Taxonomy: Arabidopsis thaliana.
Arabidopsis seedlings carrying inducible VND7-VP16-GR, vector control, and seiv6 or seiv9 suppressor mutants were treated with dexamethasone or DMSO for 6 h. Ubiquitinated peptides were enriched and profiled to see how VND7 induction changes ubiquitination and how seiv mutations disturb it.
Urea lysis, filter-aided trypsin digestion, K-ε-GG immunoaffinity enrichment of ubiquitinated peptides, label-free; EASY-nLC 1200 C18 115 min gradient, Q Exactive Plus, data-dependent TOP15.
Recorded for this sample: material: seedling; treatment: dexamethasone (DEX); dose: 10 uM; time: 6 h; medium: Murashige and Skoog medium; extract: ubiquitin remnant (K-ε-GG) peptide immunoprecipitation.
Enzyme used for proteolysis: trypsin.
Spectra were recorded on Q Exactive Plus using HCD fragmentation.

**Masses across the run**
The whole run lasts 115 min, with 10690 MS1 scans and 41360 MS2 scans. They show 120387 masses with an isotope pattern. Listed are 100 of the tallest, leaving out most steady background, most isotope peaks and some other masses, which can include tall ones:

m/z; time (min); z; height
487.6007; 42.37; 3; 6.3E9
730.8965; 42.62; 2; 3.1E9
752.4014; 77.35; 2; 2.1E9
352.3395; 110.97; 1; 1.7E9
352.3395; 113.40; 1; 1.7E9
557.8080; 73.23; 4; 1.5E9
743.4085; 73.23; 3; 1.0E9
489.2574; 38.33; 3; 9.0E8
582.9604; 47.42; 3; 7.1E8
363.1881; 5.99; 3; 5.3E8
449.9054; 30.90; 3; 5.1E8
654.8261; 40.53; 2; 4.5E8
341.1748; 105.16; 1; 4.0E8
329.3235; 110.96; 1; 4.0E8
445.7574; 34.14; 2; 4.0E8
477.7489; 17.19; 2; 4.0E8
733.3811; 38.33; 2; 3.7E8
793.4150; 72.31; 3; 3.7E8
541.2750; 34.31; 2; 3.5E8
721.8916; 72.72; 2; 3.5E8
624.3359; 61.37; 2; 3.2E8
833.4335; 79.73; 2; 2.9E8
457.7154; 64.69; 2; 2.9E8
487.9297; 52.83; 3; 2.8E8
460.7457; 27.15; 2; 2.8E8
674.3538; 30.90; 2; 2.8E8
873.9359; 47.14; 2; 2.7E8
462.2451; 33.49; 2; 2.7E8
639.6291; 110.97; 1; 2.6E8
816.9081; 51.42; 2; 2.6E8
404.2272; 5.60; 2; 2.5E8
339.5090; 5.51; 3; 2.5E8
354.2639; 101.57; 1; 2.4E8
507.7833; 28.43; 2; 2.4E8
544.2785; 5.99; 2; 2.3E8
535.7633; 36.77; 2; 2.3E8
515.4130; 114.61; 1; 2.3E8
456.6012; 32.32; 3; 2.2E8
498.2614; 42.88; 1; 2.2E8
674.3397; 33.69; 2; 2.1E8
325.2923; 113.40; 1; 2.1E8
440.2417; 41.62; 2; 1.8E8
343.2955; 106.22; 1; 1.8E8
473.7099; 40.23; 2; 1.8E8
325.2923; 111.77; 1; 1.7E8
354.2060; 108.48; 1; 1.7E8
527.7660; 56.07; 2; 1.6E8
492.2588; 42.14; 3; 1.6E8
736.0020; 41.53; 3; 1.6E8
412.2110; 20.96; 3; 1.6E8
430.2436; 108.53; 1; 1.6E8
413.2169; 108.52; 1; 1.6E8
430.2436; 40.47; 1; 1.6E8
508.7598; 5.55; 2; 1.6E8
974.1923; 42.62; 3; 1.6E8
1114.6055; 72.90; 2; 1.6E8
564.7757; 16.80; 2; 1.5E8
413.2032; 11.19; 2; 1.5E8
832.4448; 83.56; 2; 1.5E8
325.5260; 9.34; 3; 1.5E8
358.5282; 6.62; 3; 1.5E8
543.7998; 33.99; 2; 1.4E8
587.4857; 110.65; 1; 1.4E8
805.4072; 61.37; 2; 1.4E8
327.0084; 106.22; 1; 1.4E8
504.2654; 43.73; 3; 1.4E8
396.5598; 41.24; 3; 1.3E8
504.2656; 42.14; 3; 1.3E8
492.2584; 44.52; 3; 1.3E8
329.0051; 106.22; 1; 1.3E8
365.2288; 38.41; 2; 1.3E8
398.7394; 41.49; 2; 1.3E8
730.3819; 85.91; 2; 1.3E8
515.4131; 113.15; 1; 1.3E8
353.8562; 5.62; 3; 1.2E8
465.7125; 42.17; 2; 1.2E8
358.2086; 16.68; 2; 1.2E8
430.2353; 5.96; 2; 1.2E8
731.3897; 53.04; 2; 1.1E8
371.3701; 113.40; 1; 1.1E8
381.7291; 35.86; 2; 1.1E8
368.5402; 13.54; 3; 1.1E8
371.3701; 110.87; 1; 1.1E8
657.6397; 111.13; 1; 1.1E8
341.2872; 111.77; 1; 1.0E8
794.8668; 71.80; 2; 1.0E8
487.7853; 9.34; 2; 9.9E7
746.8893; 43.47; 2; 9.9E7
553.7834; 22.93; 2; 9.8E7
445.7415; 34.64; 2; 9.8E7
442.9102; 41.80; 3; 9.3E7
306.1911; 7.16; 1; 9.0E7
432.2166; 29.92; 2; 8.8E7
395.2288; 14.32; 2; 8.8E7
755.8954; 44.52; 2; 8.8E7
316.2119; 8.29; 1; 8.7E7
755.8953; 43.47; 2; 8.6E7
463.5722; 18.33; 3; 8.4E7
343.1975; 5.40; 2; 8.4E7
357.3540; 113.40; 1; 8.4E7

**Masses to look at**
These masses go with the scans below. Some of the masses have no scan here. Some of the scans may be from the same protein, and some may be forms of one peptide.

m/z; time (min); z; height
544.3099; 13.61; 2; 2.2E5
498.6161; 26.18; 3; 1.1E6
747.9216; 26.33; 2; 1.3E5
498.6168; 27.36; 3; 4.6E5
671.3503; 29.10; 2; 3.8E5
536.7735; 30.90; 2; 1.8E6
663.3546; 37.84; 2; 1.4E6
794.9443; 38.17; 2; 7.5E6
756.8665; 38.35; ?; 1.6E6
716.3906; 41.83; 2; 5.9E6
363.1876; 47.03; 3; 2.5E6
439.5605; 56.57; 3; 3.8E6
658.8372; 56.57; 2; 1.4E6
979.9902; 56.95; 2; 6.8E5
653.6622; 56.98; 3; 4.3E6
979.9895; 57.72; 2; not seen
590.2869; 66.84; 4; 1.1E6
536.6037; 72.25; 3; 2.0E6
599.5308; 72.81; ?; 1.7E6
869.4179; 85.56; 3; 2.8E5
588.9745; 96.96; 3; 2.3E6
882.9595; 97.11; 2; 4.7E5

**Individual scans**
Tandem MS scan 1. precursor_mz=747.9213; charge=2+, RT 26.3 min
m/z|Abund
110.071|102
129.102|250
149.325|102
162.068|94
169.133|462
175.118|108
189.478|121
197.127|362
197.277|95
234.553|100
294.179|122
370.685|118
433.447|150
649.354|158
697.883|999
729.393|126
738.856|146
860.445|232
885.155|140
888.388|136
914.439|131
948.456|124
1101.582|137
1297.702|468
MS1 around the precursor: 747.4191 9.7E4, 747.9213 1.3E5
Putative IDs: {"VPPVIQPSASK[GG]EK at M+1": "75%", "VPPVIQPSASKEK[GG] at M+1": "15%"}
The fragments leave the site open.
Labelled peaks, taking the likeliest candidate: {"860.45": "y7", "1101.58": "y9", "1297.70": "y11", "649.35": "y11^2", "697.88": "y12^2", "197.13": "b2", "294.18": "b3", "129.10": "y1-H2O", "169.13": "a2"}

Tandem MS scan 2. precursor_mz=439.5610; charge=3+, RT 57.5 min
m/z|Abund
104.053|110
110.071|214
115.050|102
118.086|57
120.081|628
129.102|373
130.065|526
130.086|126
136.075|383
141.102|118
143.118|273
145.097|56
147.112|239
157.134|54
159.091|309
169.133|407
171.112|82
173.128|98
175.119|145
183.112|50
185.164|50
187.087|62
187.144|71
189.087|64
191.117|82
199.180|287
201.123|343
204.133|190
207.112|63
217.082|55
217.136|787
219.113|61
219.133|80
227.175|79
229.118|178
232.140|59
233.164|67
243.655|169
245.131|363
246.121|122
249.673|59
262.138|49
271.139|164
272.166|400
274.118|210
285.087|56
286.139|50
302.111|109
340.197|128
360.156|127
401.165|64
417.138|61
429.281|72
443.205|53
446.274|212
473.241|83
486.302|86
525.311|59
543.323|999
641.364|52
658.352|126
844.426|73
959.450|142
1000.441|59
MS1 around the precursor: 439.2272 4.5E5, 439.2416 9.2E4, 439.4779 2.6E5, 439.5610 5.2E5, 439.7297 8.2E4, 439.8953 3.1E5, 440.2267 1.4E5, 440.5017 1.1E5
Putative IDs: {"IMLDWDPK[GG]GK": "99%"}
Labelled peaks: {"147.11": "y1", "204.13": "y2", "446.27": "y3", "543.32": "y4", "272.17": "y4^2", "658.35": "y5", "844.43": "y6", "959.45": "y7", "245.13": "b2", "473.24": "b4", "129.10": "y1-H2O", "130.09": "y1-NH3", "525.31": "y4-H2O", "217.14": "a2", "360.16": "internal-MLD", "417.14": "internal-DWD", "104.05": "M immonium", "159.09": "W immonium"}

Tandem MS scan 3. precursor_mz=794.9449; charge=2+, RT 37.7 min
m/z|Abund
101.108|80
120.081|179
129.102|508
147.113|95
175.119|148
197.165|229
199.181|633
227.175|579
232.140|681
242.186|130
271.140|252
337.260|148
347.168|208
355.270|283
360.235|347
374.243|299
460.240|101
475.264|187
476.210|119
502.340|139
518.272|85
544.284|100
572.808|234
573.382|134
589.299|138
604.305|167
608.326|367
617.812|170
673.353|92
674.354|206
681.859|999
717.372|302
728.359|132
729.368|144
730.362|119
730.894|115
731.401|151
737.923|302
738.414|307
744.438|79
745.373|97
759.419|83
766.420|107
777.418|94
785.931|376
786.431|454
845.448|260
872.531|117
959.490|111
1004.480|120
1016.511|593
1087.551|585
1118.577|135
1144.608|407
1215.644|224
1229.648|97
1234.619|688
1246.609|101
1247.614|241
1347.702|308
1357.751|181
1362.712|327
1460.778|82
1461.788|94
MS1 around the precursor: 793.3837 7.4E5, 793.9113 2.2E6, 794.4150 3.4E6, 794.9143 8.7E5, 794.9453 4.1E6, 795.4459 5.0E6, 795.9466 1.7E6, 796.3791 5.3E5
Putative IDs: {"LLFK[GG]DEVRELGR": "55%"}
Labelled peaks: {"175.12": "y1", "232.14": "y2", "1215.64": "y9", "608.33": "y9^2", "1362.71": "y10", "681.86": "y10^2", "227.18": "b2", "374.24": "b3", "731.40": "b5", "1357.75": "b10", "673.35": "y10-NH3^2", "199.18": "a2", "785.93": "parent-H2O^2", "786.43": "parent-NH3^2", "120.08": "F immonium"}

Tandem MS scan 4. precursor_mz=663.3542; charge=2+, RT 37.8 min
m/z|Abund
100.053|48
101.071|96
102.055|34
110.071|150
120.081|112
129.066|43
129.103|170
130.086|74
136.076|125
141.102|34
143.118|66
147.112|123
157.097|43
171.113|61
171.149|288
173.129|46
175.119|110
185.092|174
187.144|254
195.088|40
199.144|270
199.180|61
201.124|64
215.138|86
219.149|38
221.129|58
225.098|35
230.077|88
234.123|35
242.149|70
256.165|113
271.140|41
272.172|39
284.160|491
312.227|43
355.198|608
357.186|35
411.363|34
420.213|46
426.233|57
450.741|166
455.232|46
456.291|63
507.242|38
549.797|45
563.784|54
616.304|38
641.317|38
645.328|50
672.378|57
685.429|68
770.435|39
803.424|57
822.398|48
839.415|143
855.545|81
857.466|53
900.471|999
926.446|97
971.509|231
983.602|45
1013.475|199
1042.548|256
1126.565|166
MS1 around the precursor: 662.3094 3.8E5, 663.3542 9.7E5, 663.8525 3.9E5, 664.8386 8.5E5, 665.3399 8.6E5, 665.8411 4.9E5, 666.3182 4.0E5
Putative IDs: {"[Acetyl]-AAVAAPMASK[GG]PR": "99%"}
Labelled peaks: {"175.12": "y1", "272.17": "y2", "672.38": "y5", "803.42": "y6", "900.47": "y7", "450.74": "y7^2", "971.51": "y8", "1042.55": "y9", "185.09": "b2", "284.16": "b3", "355.20": "b4", "426.23": "b5", "157.10": "a2", "256.17": "a3", "143.12": "internal-AV-CO", "171.11": "internal-AV", "242.15": "internal-AVA"}

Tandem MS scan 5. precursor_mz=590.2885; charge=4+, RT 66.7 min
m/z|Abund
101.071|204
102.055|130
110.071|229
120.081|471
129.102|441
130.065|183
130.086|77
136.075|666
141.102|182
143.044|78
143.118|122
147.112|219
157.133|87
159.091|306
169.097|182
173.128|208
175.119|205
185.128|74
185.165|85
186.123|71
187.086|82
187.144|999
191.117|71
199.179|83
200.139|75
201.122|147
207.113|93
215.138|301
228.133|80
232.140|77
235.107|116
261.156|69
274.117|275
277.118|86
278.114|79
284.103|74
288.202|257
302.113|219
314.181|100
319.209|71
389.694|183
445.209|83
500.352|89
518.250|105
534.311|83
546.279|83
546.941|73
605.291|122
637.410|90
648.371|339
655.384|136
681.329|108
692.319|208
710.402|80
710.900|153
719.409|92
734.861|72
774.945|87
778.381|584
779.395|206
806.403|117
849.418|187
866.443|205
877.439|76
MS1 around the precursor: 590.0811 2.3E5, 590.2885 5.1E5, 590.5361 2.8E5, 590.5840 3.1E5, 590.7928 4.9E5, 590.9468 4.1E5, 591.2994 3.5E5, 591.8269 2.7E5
Putative IDs: {"PAFEIIDTDHDGK[GG]ISSDDLR": "85%"}
Labelled peaks: {"175.12": "y1", "288.20": "y2", "518.25": "y4", "605.29": "y5", "692.32": "y6", "169.10": "b2", "445.21": "b4", "141.10": "a2", "102.06": "E immonium", "110.07": "H immonium", "120.08": "F immonium"}

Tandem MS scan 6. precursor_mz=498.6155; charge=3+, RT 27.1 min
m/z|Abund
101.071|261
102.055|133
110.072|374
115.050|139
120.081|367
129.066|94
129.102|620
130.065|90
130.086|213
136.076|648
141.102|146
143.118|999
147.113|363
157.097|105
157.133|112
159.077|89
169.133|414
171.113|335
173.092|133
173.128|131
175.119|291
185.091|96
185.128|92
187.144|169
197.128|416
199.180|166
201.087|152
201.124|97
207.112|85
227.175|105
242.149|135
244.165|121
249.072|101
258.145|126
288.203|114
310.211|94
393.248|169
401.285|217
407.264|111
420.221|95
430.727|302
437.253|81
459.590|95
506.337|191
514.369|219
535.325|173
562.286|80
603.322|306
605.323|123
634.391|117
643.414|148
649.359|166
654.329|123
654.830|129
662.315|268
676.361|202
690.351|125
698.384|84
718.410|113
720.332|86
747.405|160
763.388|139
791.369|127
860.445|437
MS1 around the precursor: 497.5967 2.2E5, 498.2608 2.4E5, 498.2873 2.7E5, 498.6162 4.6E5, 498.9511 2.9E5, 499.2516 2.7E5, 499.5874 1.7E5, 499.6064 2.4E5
Putative IDs: {"VPPVIQPSASK[GG]EK": "99%"}
Labelled peaks: {"147.11": "y1", "605.32": "y4", "676.36": "y5", "763.39": "y6", "860.45": "y7", "430.73": "y7^2", "649.36": "y11^2", "197.13": "b2", "393.25": "b4", "506.34": "b5", "634.39": "b6", "129.10": "y1-H2O", "130.09": "y1-NH3", "258.15": "y2-H2O", "169.13": "a2", "310.21": "internal-PVI", "407.26": "internal-PPVI", "535.33": "internal-PPVIQ", "101.07": "Q immonium", "102.06": "E immonium"}

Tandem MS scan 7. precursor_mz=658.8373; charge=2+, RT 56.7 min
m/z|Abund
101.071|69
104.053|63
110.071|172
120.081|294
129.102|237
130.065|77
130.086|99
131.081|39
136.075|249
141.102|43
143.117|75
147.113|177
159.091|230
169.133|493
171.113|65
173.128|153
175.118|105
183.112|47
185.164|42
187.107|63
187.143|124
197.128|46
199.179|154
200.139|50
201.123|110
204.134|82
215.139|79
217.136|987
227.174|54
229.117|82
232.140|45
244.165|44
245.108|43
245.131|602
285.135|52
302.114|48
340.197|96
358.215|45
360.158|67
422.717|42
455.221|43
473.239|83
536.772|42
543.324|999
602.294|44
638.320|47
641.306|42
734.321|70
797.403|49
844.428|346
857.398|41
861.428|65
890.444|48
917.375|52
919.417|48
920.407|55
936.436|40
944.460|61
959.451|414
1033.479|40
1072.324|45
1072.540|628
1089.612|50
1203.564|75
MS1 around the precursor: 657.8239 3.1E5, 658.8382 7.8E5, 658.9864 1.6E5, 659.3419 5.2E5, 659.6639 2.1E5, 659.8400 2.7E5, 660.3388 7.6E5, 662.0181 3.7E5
Same neutral mass as scan 2, at another charge. Shared peaks include scan 2's b2, b4, y1, y2, y4, y6 and y7.
Putative IDs: {"IMLDWDPK[GG]GK": "99%"}
Labelled peaks: {"147.11": "y1", "204.13": "y2", "543.32": "y4", "844.43": "y6", "422.72": "y6^2", "959.45": "y7", "1072.54": "y8", "536.77": "y8^2", "602.29": "y9^2", "245.13": "b2", "358.22": "b3", "473.24": "b4", "129.10": "y1-H2O", "130.09": "y1-NH3", "187.11": "y2-NH3", "641.31": "b5-H2O", "217.14": "a2", "201.12": "internal-LD-CO", "229.12": "internal-LD", "302.11": "internal-DW", "340.20": "internal-PK[GG]", "360.16": "internal-MLD", "455.22": "internal-DPK[GG]", "104.05": "M immonium", "159.09": "W immonium"}

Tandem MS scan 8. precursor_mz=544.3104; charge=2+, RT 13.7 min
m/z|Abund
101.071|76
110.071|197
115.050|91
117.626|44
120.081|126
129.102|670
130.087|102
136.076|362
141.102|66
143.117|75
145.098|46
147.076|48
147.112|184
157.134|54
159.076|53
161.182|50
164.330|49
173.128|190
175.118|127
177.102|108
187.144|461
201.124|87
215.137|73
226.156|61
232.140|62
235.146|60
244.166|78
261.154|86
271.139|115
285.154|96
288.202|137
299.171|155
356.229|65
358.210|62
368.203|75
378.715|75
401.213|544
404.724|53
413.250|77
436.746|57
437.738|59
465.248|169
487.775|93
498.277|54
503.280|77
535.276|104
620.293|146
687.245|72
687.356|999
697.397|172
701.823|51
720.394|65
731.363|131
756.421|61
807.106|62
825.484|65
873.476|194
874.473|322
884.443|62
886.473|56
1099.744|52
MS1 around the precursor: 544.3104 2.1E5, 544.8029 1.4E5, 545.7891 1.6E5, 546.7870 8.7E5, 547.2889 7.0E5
Putative IDs: {"TLWLALENK": "65%"}
Labelled peaks: {"147.11": "y1", "261.15": "y2", "503.28": "y4", "873.48": "y7", "215.14": "b2", "401.21": "b3", "129.10": "y1-H2O", "130.09": "y1-NH3", "187.14": "a2", "413.25": "internal-LWL"}

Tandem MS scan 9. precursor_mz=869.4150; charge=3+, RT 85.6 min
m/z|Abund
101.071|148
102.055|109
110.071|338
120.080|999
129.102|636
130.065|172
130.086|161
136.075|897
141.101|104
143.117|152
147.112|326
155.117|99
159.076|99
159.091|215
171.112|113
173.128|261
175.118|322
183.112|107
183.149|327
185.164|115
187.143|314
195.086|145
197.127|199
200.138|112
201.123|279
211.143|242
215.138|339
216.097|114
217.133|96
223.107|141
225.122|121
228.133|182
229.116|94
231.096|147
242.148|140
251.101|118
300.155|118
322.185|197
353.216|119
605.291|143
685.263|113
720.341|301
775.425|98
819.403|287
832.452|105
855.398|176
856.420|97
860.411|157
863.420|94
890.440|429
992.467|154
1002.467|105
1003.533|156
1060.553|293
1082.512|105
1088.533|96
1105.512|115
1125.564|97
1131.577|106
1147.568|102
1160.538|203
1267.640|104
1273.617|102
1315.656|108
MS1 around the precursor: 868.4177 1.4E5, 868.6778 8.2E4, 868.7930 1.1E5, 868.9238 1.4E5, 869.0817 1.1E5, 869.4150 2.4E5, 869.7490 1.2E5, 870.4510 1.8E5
Putative IDs: {"LSYGDLK[GG]SYMDSAGLAVTDDEIK at M+1": "90%"}
Labelled peaks: {"147.11": "y1", "720.34": "y6", "819.40": "y7", "890.44": "y8", "1003.53": "y9", "1060.55": "y10", "1131.58": "y11", "201.12": "b2", "129.10": "y1-H2O", "130.09": "y1-NH3", "1315.66": "y13-H2O", "183.11": "b2-H2O", "173.13": "a2", "863.42": "parent-NH3^3", "216.10": "internal-SAG", "242.15": "internal-AGL", "102.06": "E immonium", "136.08": "Y immonium"}

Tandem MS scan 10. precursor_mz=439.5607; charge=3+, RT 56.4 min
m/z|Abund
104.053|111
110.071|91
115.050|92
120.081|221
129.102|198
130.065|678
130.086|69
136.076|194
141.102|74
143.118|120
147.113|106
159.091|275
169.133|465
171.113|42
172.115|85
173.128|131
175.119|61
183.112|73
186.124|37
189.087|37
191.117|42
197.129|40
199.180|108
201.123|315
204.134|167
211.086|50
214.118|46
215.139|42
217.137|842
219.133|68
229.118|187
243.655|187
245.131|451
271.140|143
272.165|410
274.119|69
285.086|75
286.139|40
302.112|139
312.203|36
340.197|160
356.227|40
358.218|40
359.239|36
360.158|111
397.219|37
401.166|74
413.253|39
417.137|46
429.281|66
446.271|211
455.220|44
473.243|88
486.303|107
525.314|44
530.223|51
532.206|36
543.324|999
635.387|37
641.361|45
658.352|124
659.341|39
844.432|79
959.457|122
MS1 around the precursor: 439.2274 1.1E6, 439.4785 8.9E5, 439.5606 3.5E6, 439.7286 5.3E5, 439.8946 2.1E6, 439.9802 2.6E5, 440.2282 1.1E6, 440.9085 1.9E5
The same neutral mass as scan 7, at another charge and at about the same time. Recurring here: scan 7's b2, b3, b4, y1, y2, y4, y6 and y7.
Putative IDs: {"IMLDWDPK[GG]GK": "99%"}
Labelled peaks: {"147.11": "y1", "204.13": "y2", "446.27": "y3", "543.32": "y4", "272.17": "y4^2", "658.35": "y5", "844.43": "y6", "959.46": "y7", "245.13": "b2", "358.22": "b3", "473.24": "b4", "129.10": "y1-H2O", "130.09": "y1-NH3", "186.12": "y2-H2O", "525.31": "y4-H2O", "217.14": "a2", "201.12": "internal-LD-CO", "229.12": "internal-LD", "274.12": "internal-DW-CO", "302.11": "internal-DW", "312.20": "internal-PK[GG]-CO", "340.20": "internal-PK[GG]", "360.16": "internal-MLD", "397.22": "internal-PK[GG]G", "417.14": "internal-DWD", "530.22": "internal-LDWD", "104.05": "M immonium", "159.09": "W immonium"}

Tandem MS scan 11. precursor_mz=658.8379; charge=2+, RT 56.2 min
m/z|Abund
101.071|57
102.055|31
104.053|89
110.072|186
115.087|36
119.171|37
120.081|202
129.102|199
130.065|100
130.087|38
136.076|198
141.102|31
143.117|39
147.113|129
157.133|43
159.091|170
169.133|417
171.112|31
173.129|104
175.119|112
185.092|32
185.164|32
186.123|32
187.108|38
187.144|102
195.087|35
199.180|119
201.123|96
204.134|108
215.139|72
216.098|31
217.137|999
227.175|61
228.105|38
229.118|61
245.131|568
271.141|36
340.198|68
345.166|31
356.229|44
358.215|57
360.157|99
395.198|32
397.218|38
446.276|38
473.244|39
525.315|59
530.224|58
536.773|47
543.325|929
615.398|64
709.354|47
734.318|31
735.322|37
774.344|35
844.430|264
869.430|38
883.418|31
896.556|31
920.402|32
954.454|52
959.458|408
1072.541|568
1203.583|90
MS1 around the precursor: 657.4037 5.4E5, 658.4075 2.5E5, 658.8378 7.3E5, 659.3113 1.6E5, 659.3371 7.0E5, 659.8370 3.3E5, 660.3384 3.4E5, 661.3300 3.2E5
Same neutral mass as scan 2, in a different charge state. The peaks in common include that scan's b2, b4, y1, y2, y3, y4, y6 and y7.
Putative IDs: {"IMLDWDPK[GG]GK": "99%"}
Labelled peaks: {"147.11": "y1", "204.13": "y2", "446.28": "y3", "543.33": "y4", "844.43": "y6", "959.46": "y7", "1072.54": "y8", "536.77": "y8^2", "1203.58": "y9", "245.13": "b2", "358.22": "b3", "473.24": "b4", "774.34": "b6", "129.10": "y1-H2O", "130.09": "y1-NH3", "186.12": "y2-H2O", "187.11": "y2-NH3", "525.32": "y4-H2O", "217.14": "a2", "201.12": "internal-LD-CO", "229.12": "internal-LD", "340.20": "internal-PK[GG]", "360.16": "internal-MLD", "397.22": "internal-PK[GG]G", "530.22": "internal-LDWD", "104.05": "M immonium", "159.09": "W immonium"}

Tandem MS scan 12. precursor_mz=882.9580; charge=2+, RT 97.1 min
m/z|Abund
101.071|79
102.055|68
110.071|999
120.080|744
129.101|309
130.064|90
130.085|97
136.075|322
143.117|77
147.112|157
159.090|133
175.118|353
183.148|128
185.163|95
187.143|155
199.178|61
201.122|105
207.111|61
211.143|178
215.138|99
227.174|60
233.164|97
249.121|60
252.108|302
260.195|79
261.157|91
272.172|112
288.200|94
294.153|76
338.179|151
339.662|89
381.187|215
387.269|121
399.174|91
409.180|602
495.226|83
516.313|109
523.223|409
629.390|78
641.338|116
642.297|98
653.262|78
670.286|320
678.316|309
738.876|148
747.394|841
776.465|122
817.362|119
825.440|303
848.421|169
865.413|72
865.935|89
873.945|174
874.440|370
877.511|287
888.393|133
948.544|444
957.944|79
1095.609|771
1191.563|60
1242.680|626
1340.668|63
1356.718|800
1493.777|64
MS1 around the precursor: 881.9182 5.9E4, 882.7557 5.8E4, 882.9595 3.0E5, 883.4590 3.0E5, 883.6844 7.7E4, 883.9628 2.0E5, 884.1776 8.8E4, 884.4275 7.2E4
Putative IDs: {"DGVHNFFATFIEVLR": "99%"}
Labelled peaks: {"175.12": "y1", "288.20": "y2", "387.27": "y3", "516.31": "y4", "629.39": "y5", "776.47": "y6", "877.51": "y7", "948.54": "y8", "1095.61": "y9", "1242.68": "y10", "1356.72": "y11", "1493.78": "y12", "747.39": "y12^2", "825.44": "y14^2", "409.18": "b4", "523.22": "b5", "670.29": "b6", "817.36": "b7", "888.39": "b8", "495.23": "b9^2", "738.88": "y12-NH3^2", "653.26": "b6-NH3", "381.19": "a4", "642.30": "a6", "873.95": "parent-H2O^2", "874.44": "parent-NH3^2", "233.16": "internal-FI-CO", "249.12": "internal-TF", "252.11": "internal-HN", "261.16": "internal-FI", "294.15": "internal-GVH", "399.17": "internal-HNF", "102.06": "E immonium", "110.07": "H immonium", "120.08": "F immonium"}

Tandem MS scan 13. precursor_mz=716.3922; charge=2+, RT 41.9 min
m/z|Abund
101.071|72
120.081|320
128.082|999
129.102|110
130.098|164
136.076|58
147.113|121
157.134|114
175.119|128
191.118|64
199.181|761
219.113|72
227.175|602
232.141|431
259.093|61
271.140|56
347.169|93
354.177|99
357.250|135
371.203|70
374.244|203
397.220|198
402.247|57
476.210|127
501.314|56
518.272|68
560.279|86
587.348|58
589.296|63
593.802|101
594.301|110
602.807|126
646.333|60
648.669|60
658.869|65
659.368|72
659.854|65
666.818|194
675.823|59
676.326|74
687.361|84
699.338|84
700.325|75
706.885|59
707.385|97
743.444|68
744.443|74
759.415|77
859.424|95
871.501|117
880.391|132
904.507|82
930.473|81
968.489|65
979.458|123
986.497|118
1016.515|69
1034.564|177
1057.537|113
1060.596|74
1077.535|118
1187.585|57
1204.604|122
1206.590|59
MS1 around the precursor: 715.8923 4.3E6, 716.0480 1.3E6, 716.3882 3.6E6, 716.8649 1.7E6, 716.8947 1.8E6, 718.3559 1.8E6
Putative IDs: {"GPK[GG]YQEIVNIR at M+1": "85%"}
Labelled peaks: {"175.12": "y1", "402.25": "y3", "501.31": "y4", "743.44": "y6", "871.50": "y7", "1034.56": "y8", "397.22": "b3", "560.28": "b4", "930.47": "b7", "706.89": "parent-H2O^2", "707.39": "parent-NH3^2", "101.07": "Q immonium", "136.08": "Y immonium", "744.44": "y6 13C"}

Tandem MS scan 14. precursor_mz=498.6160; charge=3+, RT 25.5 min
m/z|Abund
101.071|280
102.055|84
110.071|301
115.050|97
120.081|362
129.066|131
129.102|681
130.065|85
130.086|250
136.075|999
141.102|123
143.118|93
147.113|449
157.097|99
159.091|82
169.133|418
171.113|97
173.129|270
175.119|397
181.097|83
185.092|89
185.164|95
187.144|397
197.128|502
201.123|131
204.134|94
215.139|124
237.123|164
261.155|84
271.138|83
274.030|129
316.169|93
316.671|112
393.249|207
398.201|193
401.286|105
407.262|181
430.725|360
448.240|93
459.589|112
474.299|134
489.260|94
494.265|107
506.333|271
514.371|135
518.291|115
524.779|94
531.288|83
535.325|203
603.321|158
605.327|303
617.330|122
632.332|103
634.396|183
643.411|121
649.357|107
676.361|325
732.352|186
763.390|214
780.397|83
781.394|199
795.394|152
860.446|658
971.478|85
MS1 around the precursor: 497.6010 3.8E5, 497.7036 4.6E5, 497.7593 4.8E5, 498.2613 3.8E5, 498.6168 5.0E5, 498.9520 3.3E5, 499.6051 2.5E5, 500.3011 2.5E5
Same precursor as scan 6, but 2 min earlier. Shared peaks include scan 6's b6, y1, y4, y5, y6, y7, y7^2 and y11^2.
Putative IDs: {"VPPVIQPSASK[GG]EK": "99%"}
Labelled peaks: {"147.11": "y1", "518.29": "y3", "605.33": "y4", "676.36": "y5", "763.39": "y6", "860.45": "y7", "430.73": "y7^2", "649.36": "y11^2", "197.13": "b2", "393.25": "b4", "506.33": "b5", "634.40": "b6", "129.10": "y1-H2O", "130.09": "y1-NH3", "971.48": "y8-NH3", "169.13": "a2", "407.26": "internal-PPVI", "535.33": "internal-PPVIQ", "101.07": "Q immonium", "102.06": "E immonium"}

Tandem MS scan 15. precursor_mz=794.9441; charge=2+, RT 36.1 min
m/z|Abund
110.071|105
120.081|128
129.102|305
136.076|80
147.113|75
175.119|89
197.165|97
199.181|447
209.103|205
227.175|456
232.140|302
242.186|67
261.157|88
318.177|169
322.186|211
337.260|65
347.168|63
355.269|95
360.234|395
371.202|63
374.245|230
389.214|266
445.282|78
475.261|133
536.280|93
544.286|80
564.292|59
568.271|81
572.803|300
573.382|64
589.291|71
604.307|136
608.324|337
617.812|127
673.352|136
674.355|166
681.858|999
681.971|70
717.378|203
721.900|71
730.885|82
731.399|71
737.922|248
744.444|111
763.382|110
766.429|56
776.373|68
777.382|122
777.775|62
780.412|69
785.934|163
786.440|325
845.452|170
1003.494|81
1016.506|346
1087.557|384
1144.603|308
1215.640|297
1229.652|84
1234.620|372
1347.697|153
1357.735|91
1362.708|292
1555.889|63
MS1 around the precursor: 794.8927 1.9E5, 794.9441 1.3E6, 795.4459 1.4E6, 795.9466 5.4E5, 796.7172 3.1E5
Putative IDs: {"LLFK[GG]DEVRELGR": "45%"}
Labelled peaks: {"175.12": "y1", "232.14": "y2", "1215.64": "y9", "608.32": "y9^2", "1362.71": "y10", "681.86": "y10^2", "227.18": "b2", "374.25": "b3", "1357.74": "b10", "673.35": "y10-NH3^2", "199.18": "a2", "785.93": "parent-H2O^2", "120.08": "F immonium"}

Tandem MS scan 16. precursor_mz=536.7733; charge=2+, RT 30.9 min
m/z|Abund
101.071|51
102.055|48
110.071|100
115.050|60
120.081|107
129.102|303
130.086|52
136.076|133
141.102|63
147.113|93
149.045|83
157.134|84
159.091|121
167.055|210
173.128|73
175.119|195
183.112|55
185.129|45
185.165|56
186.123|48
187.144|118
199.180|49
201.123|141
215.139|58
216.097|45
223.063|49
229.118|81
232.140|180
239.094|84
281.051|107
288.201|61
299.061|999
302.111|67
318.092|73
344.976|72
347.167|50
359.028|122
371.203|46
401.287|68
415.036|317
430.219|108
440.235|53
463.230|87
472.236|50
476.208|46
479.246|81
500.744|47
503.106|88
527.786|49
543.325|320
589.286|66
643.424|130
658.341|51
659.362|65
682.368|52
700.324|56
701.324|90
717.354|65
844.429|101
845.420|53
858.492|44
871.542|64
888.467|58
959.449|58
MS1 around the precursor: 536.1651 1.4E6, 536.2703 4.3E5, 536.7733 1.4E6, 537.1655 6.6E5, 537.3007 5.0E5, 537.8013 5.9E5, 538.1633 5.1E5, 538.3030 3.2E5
Relative to scan 7, this peptide measures about 244.13 Da lighter. Recurring here: that scan's y1, y4, y6 and y7. Moved by the same mass: that scan's b4 to 229.12 (b2 here).
Putative IDs: {"LDWDPK[GG]GK": "90%"}
Labelled peaks: {"147.11": "y1", "543.33": "y4", "844.43": "y6", "959.45": "y7", "229.12": "b2", "129.10": "y1-H2O", "130.09": "y1-NH3", "186.12": "y2-H2O", "201.12": "a2", "159.09": "W immonium"}

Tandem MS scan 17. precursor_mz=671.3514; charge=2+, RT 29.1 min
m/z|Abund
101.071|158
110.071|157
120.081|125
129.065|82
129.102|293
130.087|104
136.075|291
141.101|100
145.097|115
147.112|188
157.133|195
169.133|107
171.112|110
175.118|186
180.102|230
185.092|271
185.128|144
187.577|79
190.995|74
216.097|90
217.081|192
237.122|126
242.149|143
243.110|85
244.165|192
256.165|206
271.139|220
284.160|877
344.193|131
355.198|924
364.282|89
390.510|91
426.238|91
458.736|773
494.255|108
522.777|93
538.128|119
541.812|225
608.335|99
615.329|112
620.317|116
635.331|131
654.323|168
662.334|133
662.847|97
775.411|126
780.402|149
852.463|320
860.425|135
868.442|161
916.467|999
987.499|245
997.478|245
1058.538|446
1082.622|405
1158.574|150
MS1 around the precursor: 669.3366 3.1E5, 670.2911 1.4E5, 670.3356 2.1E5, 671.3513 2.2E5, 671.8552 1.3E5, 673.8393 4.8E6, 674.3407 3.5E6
Relative to scan 4, the neutral mass is about 15.99 Da heavier. The peaks in common include scan 4's b2, b3, b4, b5 and y1. Moved by the same mass, divided by the ion's charge: scan 4's y7 to 916.47, y7^2 to 458.74, y8 to 987.50, y9 to 1058.54.
Putative IDs: {"[Acetyl]-AAVAAPM[Oxidation]ASK[GG]PR": "90%"}
Labelled peaks: {"175.12": "y1", "916.47": "y7", "458.74": "y7^2", "987.50": "y8", "494.26": "y8^2", "1058.54": "y9", "185.09": "b2", "284.16": "b3", "355.20": "b4", "426.24": "b5", "852.46": "y7-CH4SO", "256.17": "a3", "171.11": "internal-AV", "242.15": "internal-AVA"}

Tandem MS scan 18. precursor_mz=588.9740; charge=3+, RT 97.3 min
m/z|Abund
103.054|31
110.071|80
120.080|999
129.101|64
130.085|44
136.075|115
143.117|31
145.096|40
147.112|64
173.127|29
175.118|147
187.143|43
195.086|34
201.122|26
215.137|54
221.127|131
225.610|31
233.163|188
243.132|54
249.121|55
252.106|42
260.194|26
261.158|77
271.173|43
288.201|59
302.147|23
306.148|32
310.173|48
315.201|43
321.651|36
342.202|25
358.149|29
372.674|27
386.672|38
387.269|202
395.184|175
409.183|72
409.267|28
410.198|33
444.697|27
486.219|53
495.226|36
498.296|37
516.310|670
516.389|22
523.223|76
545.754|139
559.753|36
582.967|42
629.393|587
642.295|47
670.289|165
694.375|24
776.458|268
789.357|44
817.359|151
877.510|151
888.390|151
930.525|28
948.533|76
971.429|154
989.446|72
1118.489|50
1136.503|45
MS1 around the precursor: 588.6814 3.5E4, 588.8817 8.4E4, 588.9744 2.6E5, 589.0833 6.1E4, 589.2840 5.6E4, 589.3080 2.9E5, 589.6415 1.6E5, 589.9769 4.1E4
The same neutral mass as scan 12, in a different charge state and at about the same time. Shared peaks include that scan's y1, y2, y3, y4, y5, y6, y7 and y8.
Putative IDs: {"DGVHNFFATFIEVLR": "99%"}
Labelled peaks: {"175.12": "y1", "288.20": "y2", "387.27": "y3", "516.31": "y4", "629.39": "y5", "315.20": "y5^2", "776.46": "y6", "877.51": "y7", "948.53": "y8", "409.18": "b4", "523.22": "b5", "670.29": "b6", "817.36": "b7", "888.39": "b8", "444.70": "b8^2", "989.45": "b9", "495.23": "b9^2", "1136.50": "b10", "271.17": "y2-NH3", "498.30": "y4-H2O", "930.53": "y8-H2O", "971.43": "b9-H2O", "486.22": "b9-H2O^2", "1118.49": "b10-H2O", "559.75": "b10-H2O^2", "642.30": "a6", "789.36": "a7", "582.97": "parent-H2O^3", "215.14": "internal-IE-CO", "221.13": "internal-TF-CO", "233.16": "internal-FI-CO", "243.13": "internal-IE", "249.12": "internal-TF", "252.11": "internal-HN", "261.16": "internal-FI", "342.20": "internal-IEV", "110.07": "H immonium", "120.08": "F immonium"}

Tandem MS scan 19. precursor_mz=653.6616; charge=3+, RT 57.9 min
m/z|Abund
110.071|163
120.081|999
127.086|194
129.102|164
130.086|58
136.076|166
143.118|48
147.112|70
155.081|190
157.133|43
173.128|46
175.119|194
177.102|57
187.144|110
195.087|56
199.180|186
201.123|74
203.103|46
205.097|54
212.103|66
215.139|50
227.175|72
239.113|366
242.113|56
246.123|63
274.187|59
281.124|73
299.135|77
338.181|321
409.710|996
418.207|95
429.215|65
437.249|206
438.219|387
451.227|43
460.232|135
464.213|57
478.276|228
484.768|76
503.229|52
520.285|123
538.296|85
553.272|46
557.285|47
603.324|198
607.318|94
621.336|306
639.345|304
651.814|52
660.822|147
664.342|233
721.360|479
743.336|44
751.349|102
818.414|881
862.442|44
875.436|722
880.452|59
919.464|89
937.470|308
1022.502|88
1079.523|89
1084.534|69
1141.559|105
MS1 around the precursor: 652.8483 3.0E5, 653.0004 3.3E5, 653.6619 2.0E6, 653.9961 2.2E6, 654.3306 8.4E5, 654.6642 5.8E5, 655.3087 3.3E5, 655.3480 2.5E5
Putative IDs: {"THVVTTPGSGFGPGGEGFVR": "99%"}
Labelled peaks: {"175.12": "y1", "274.19": "y2", "478.28": "y4", "607.32": "y5", "664.34": "y6", "721.36": "y7", "818.41": "y8", "409.71": "y8^2", "875.44": "y9", "438.22": "y9^2", "1022.50": "y10", "1079.52": "y11", "660.82": "y14^2", "239.11": "b2", "338.18": "b3", "437.25": "b4", "538.30": "b5", "639.35": "b6", "880.45": "b9", "937.47": "b10", "1084.53": "b11", "1141.56": "b12", "429.22": "y9-H2O^2", "651.81": "y14-H2O^2", "520.29": "b5-H2O", "621.34": "b6-H2O", "862.44": "b9-H2O", "919.46": "b10-H2O", "460.23": "b10-H2O^2", "127.09": "internal-PG-CO", "155.08": "internal-PG", "173.13": "internal-VT-CO", "177.10": "internal-GF-CO", "201.12": "internal-VT", "203.10": "internal-TT", "205.10": "internal-GF", "212.10": "internal-GPG", "242.11": "internal-PGS", "299.14": "internal-PGSG", "110.07": "H immonium", "120.08": "F immonium"}

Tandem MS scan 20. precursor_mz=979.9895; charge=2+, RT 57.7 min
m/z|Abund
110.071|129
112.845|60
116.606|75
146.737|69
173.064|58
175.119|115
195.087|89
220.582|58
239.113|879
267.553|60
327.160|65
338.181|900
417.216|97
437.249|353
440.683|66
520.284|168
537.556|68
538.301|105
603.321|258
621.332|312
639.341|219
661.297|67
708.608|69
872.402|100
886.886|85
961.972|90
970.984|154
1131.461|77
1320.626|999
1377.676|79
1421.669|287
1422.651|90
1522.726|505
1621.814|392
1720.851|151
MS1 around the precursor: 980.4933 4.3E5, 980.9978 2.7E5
The same neutral mass as scan 19, in a different charge state and at about the same time. Recurring here: scan 19's b2, b3, b4, b5, b6 and y1.
Putative IDs: {"THVVTTPGSGFGPGGEGFVR": "90%"}
Labelled peaks: {"175.12": "y1", "1320.63": "y14", "1421.67": "y15", "1522.73": "y16", "1621.81": "y17", "1720.85": "y18", "239.11": "b2", "338.18": "b3", "437.25": "b4", "538.30": "b5", "639.34": "b6", "520.28": "b5-H2O", "621.33": "b6-H2O", "970.98": "parent-H2O^2", "110.07": "H immonium"}

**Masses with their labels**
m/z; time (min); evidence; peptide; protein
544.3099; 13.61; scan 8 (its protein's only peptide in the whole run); TLWLALENK (uncertain); At2g04460 (Q6NNK5), if the peptide is right (rests on one peptide)
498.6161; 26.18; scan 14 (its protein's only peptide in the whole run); VPPVIQPSASK[GG]EK; T1B9.26 (rests on one peptide)
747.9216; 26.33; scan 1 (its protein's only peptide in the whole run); VPPVIQPSASK[GG]EK at M+1 (site uncertain); T1B9.26 (rests on one peptide)
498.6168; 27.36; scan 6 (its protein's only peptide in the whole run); VPPVIQPSASK[GG]EK; T1B9.26 (rests on one peptide)
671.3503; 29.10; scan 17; [Acetyl]-AAVAAPM[Oxidation]ASK[GG]PR; CCT4
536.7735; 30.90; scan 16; LDWDPK[GG]GK; RPS3C
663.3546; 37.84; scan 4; [Acetyl]-AAVAAPMASK[GG]PR; CCT4
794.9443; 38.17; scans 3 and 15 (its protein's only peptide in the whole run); LLFK[GG]DEVRELGR (uncertain); GMP synthase [glutamine-hydrolyzing] (Q9CAD1), if the peptide is right (rests on one peptide)
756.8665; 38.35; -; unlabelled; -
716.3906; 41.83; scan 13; GPK[GG]YQEIVNIR at M+1; VHA-B2 (or a close relative)
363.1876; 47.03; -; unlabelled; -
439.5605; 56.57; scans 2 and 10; IMLDWDPK[GG]GK; RPS3C
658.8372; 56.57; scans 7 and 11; IMLDWDPK[GG]GK; RPS3C
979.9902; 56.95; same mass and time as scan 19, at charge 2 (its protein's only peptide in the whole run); THVVTTPGSGFGPGGEGFVR; DAP (rests on one peptide)
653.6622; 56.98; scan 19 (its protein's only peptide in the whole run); THVVTTPGSGFGPGGEGFVR; DAP (rests on one peptide)
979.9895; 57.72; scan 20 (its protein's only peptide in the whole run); THVVTTPGSGFGPGGEGFVR; DAP (rests on one peptide)
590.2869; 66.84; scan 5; PAFEIIDTDHDGK[GG]ISSDDLR; CP1
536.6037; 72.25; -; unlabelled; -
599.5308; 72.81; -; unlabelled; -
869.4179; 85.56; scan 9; LSYGDLK[GG]SYMDSAGLAVTDDEIK at M+1; CP1
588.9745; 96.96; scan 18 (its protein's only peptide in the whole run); DGVHNFFATFIEVLR; PGI1 (rests on one peptide)
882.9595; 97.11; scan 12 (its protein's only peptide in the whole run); DGVHNFFATFIEVLR; PGI1 (rests on one peptide)

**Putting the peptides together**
- Scans 2, 7, 10, 11 and 16: 2 peptides of Small ribosomal subunit protein uS3x (RPS3C, Q9FJA6). These scans cover residues 188-197 of its 248 residues.
- Scans 5 and 9: 2 peptides of Calcium-binding protein CP1 (CP1, Q9FDX6). These scans cover residues 21-40 and 113-135 of its 160 residues.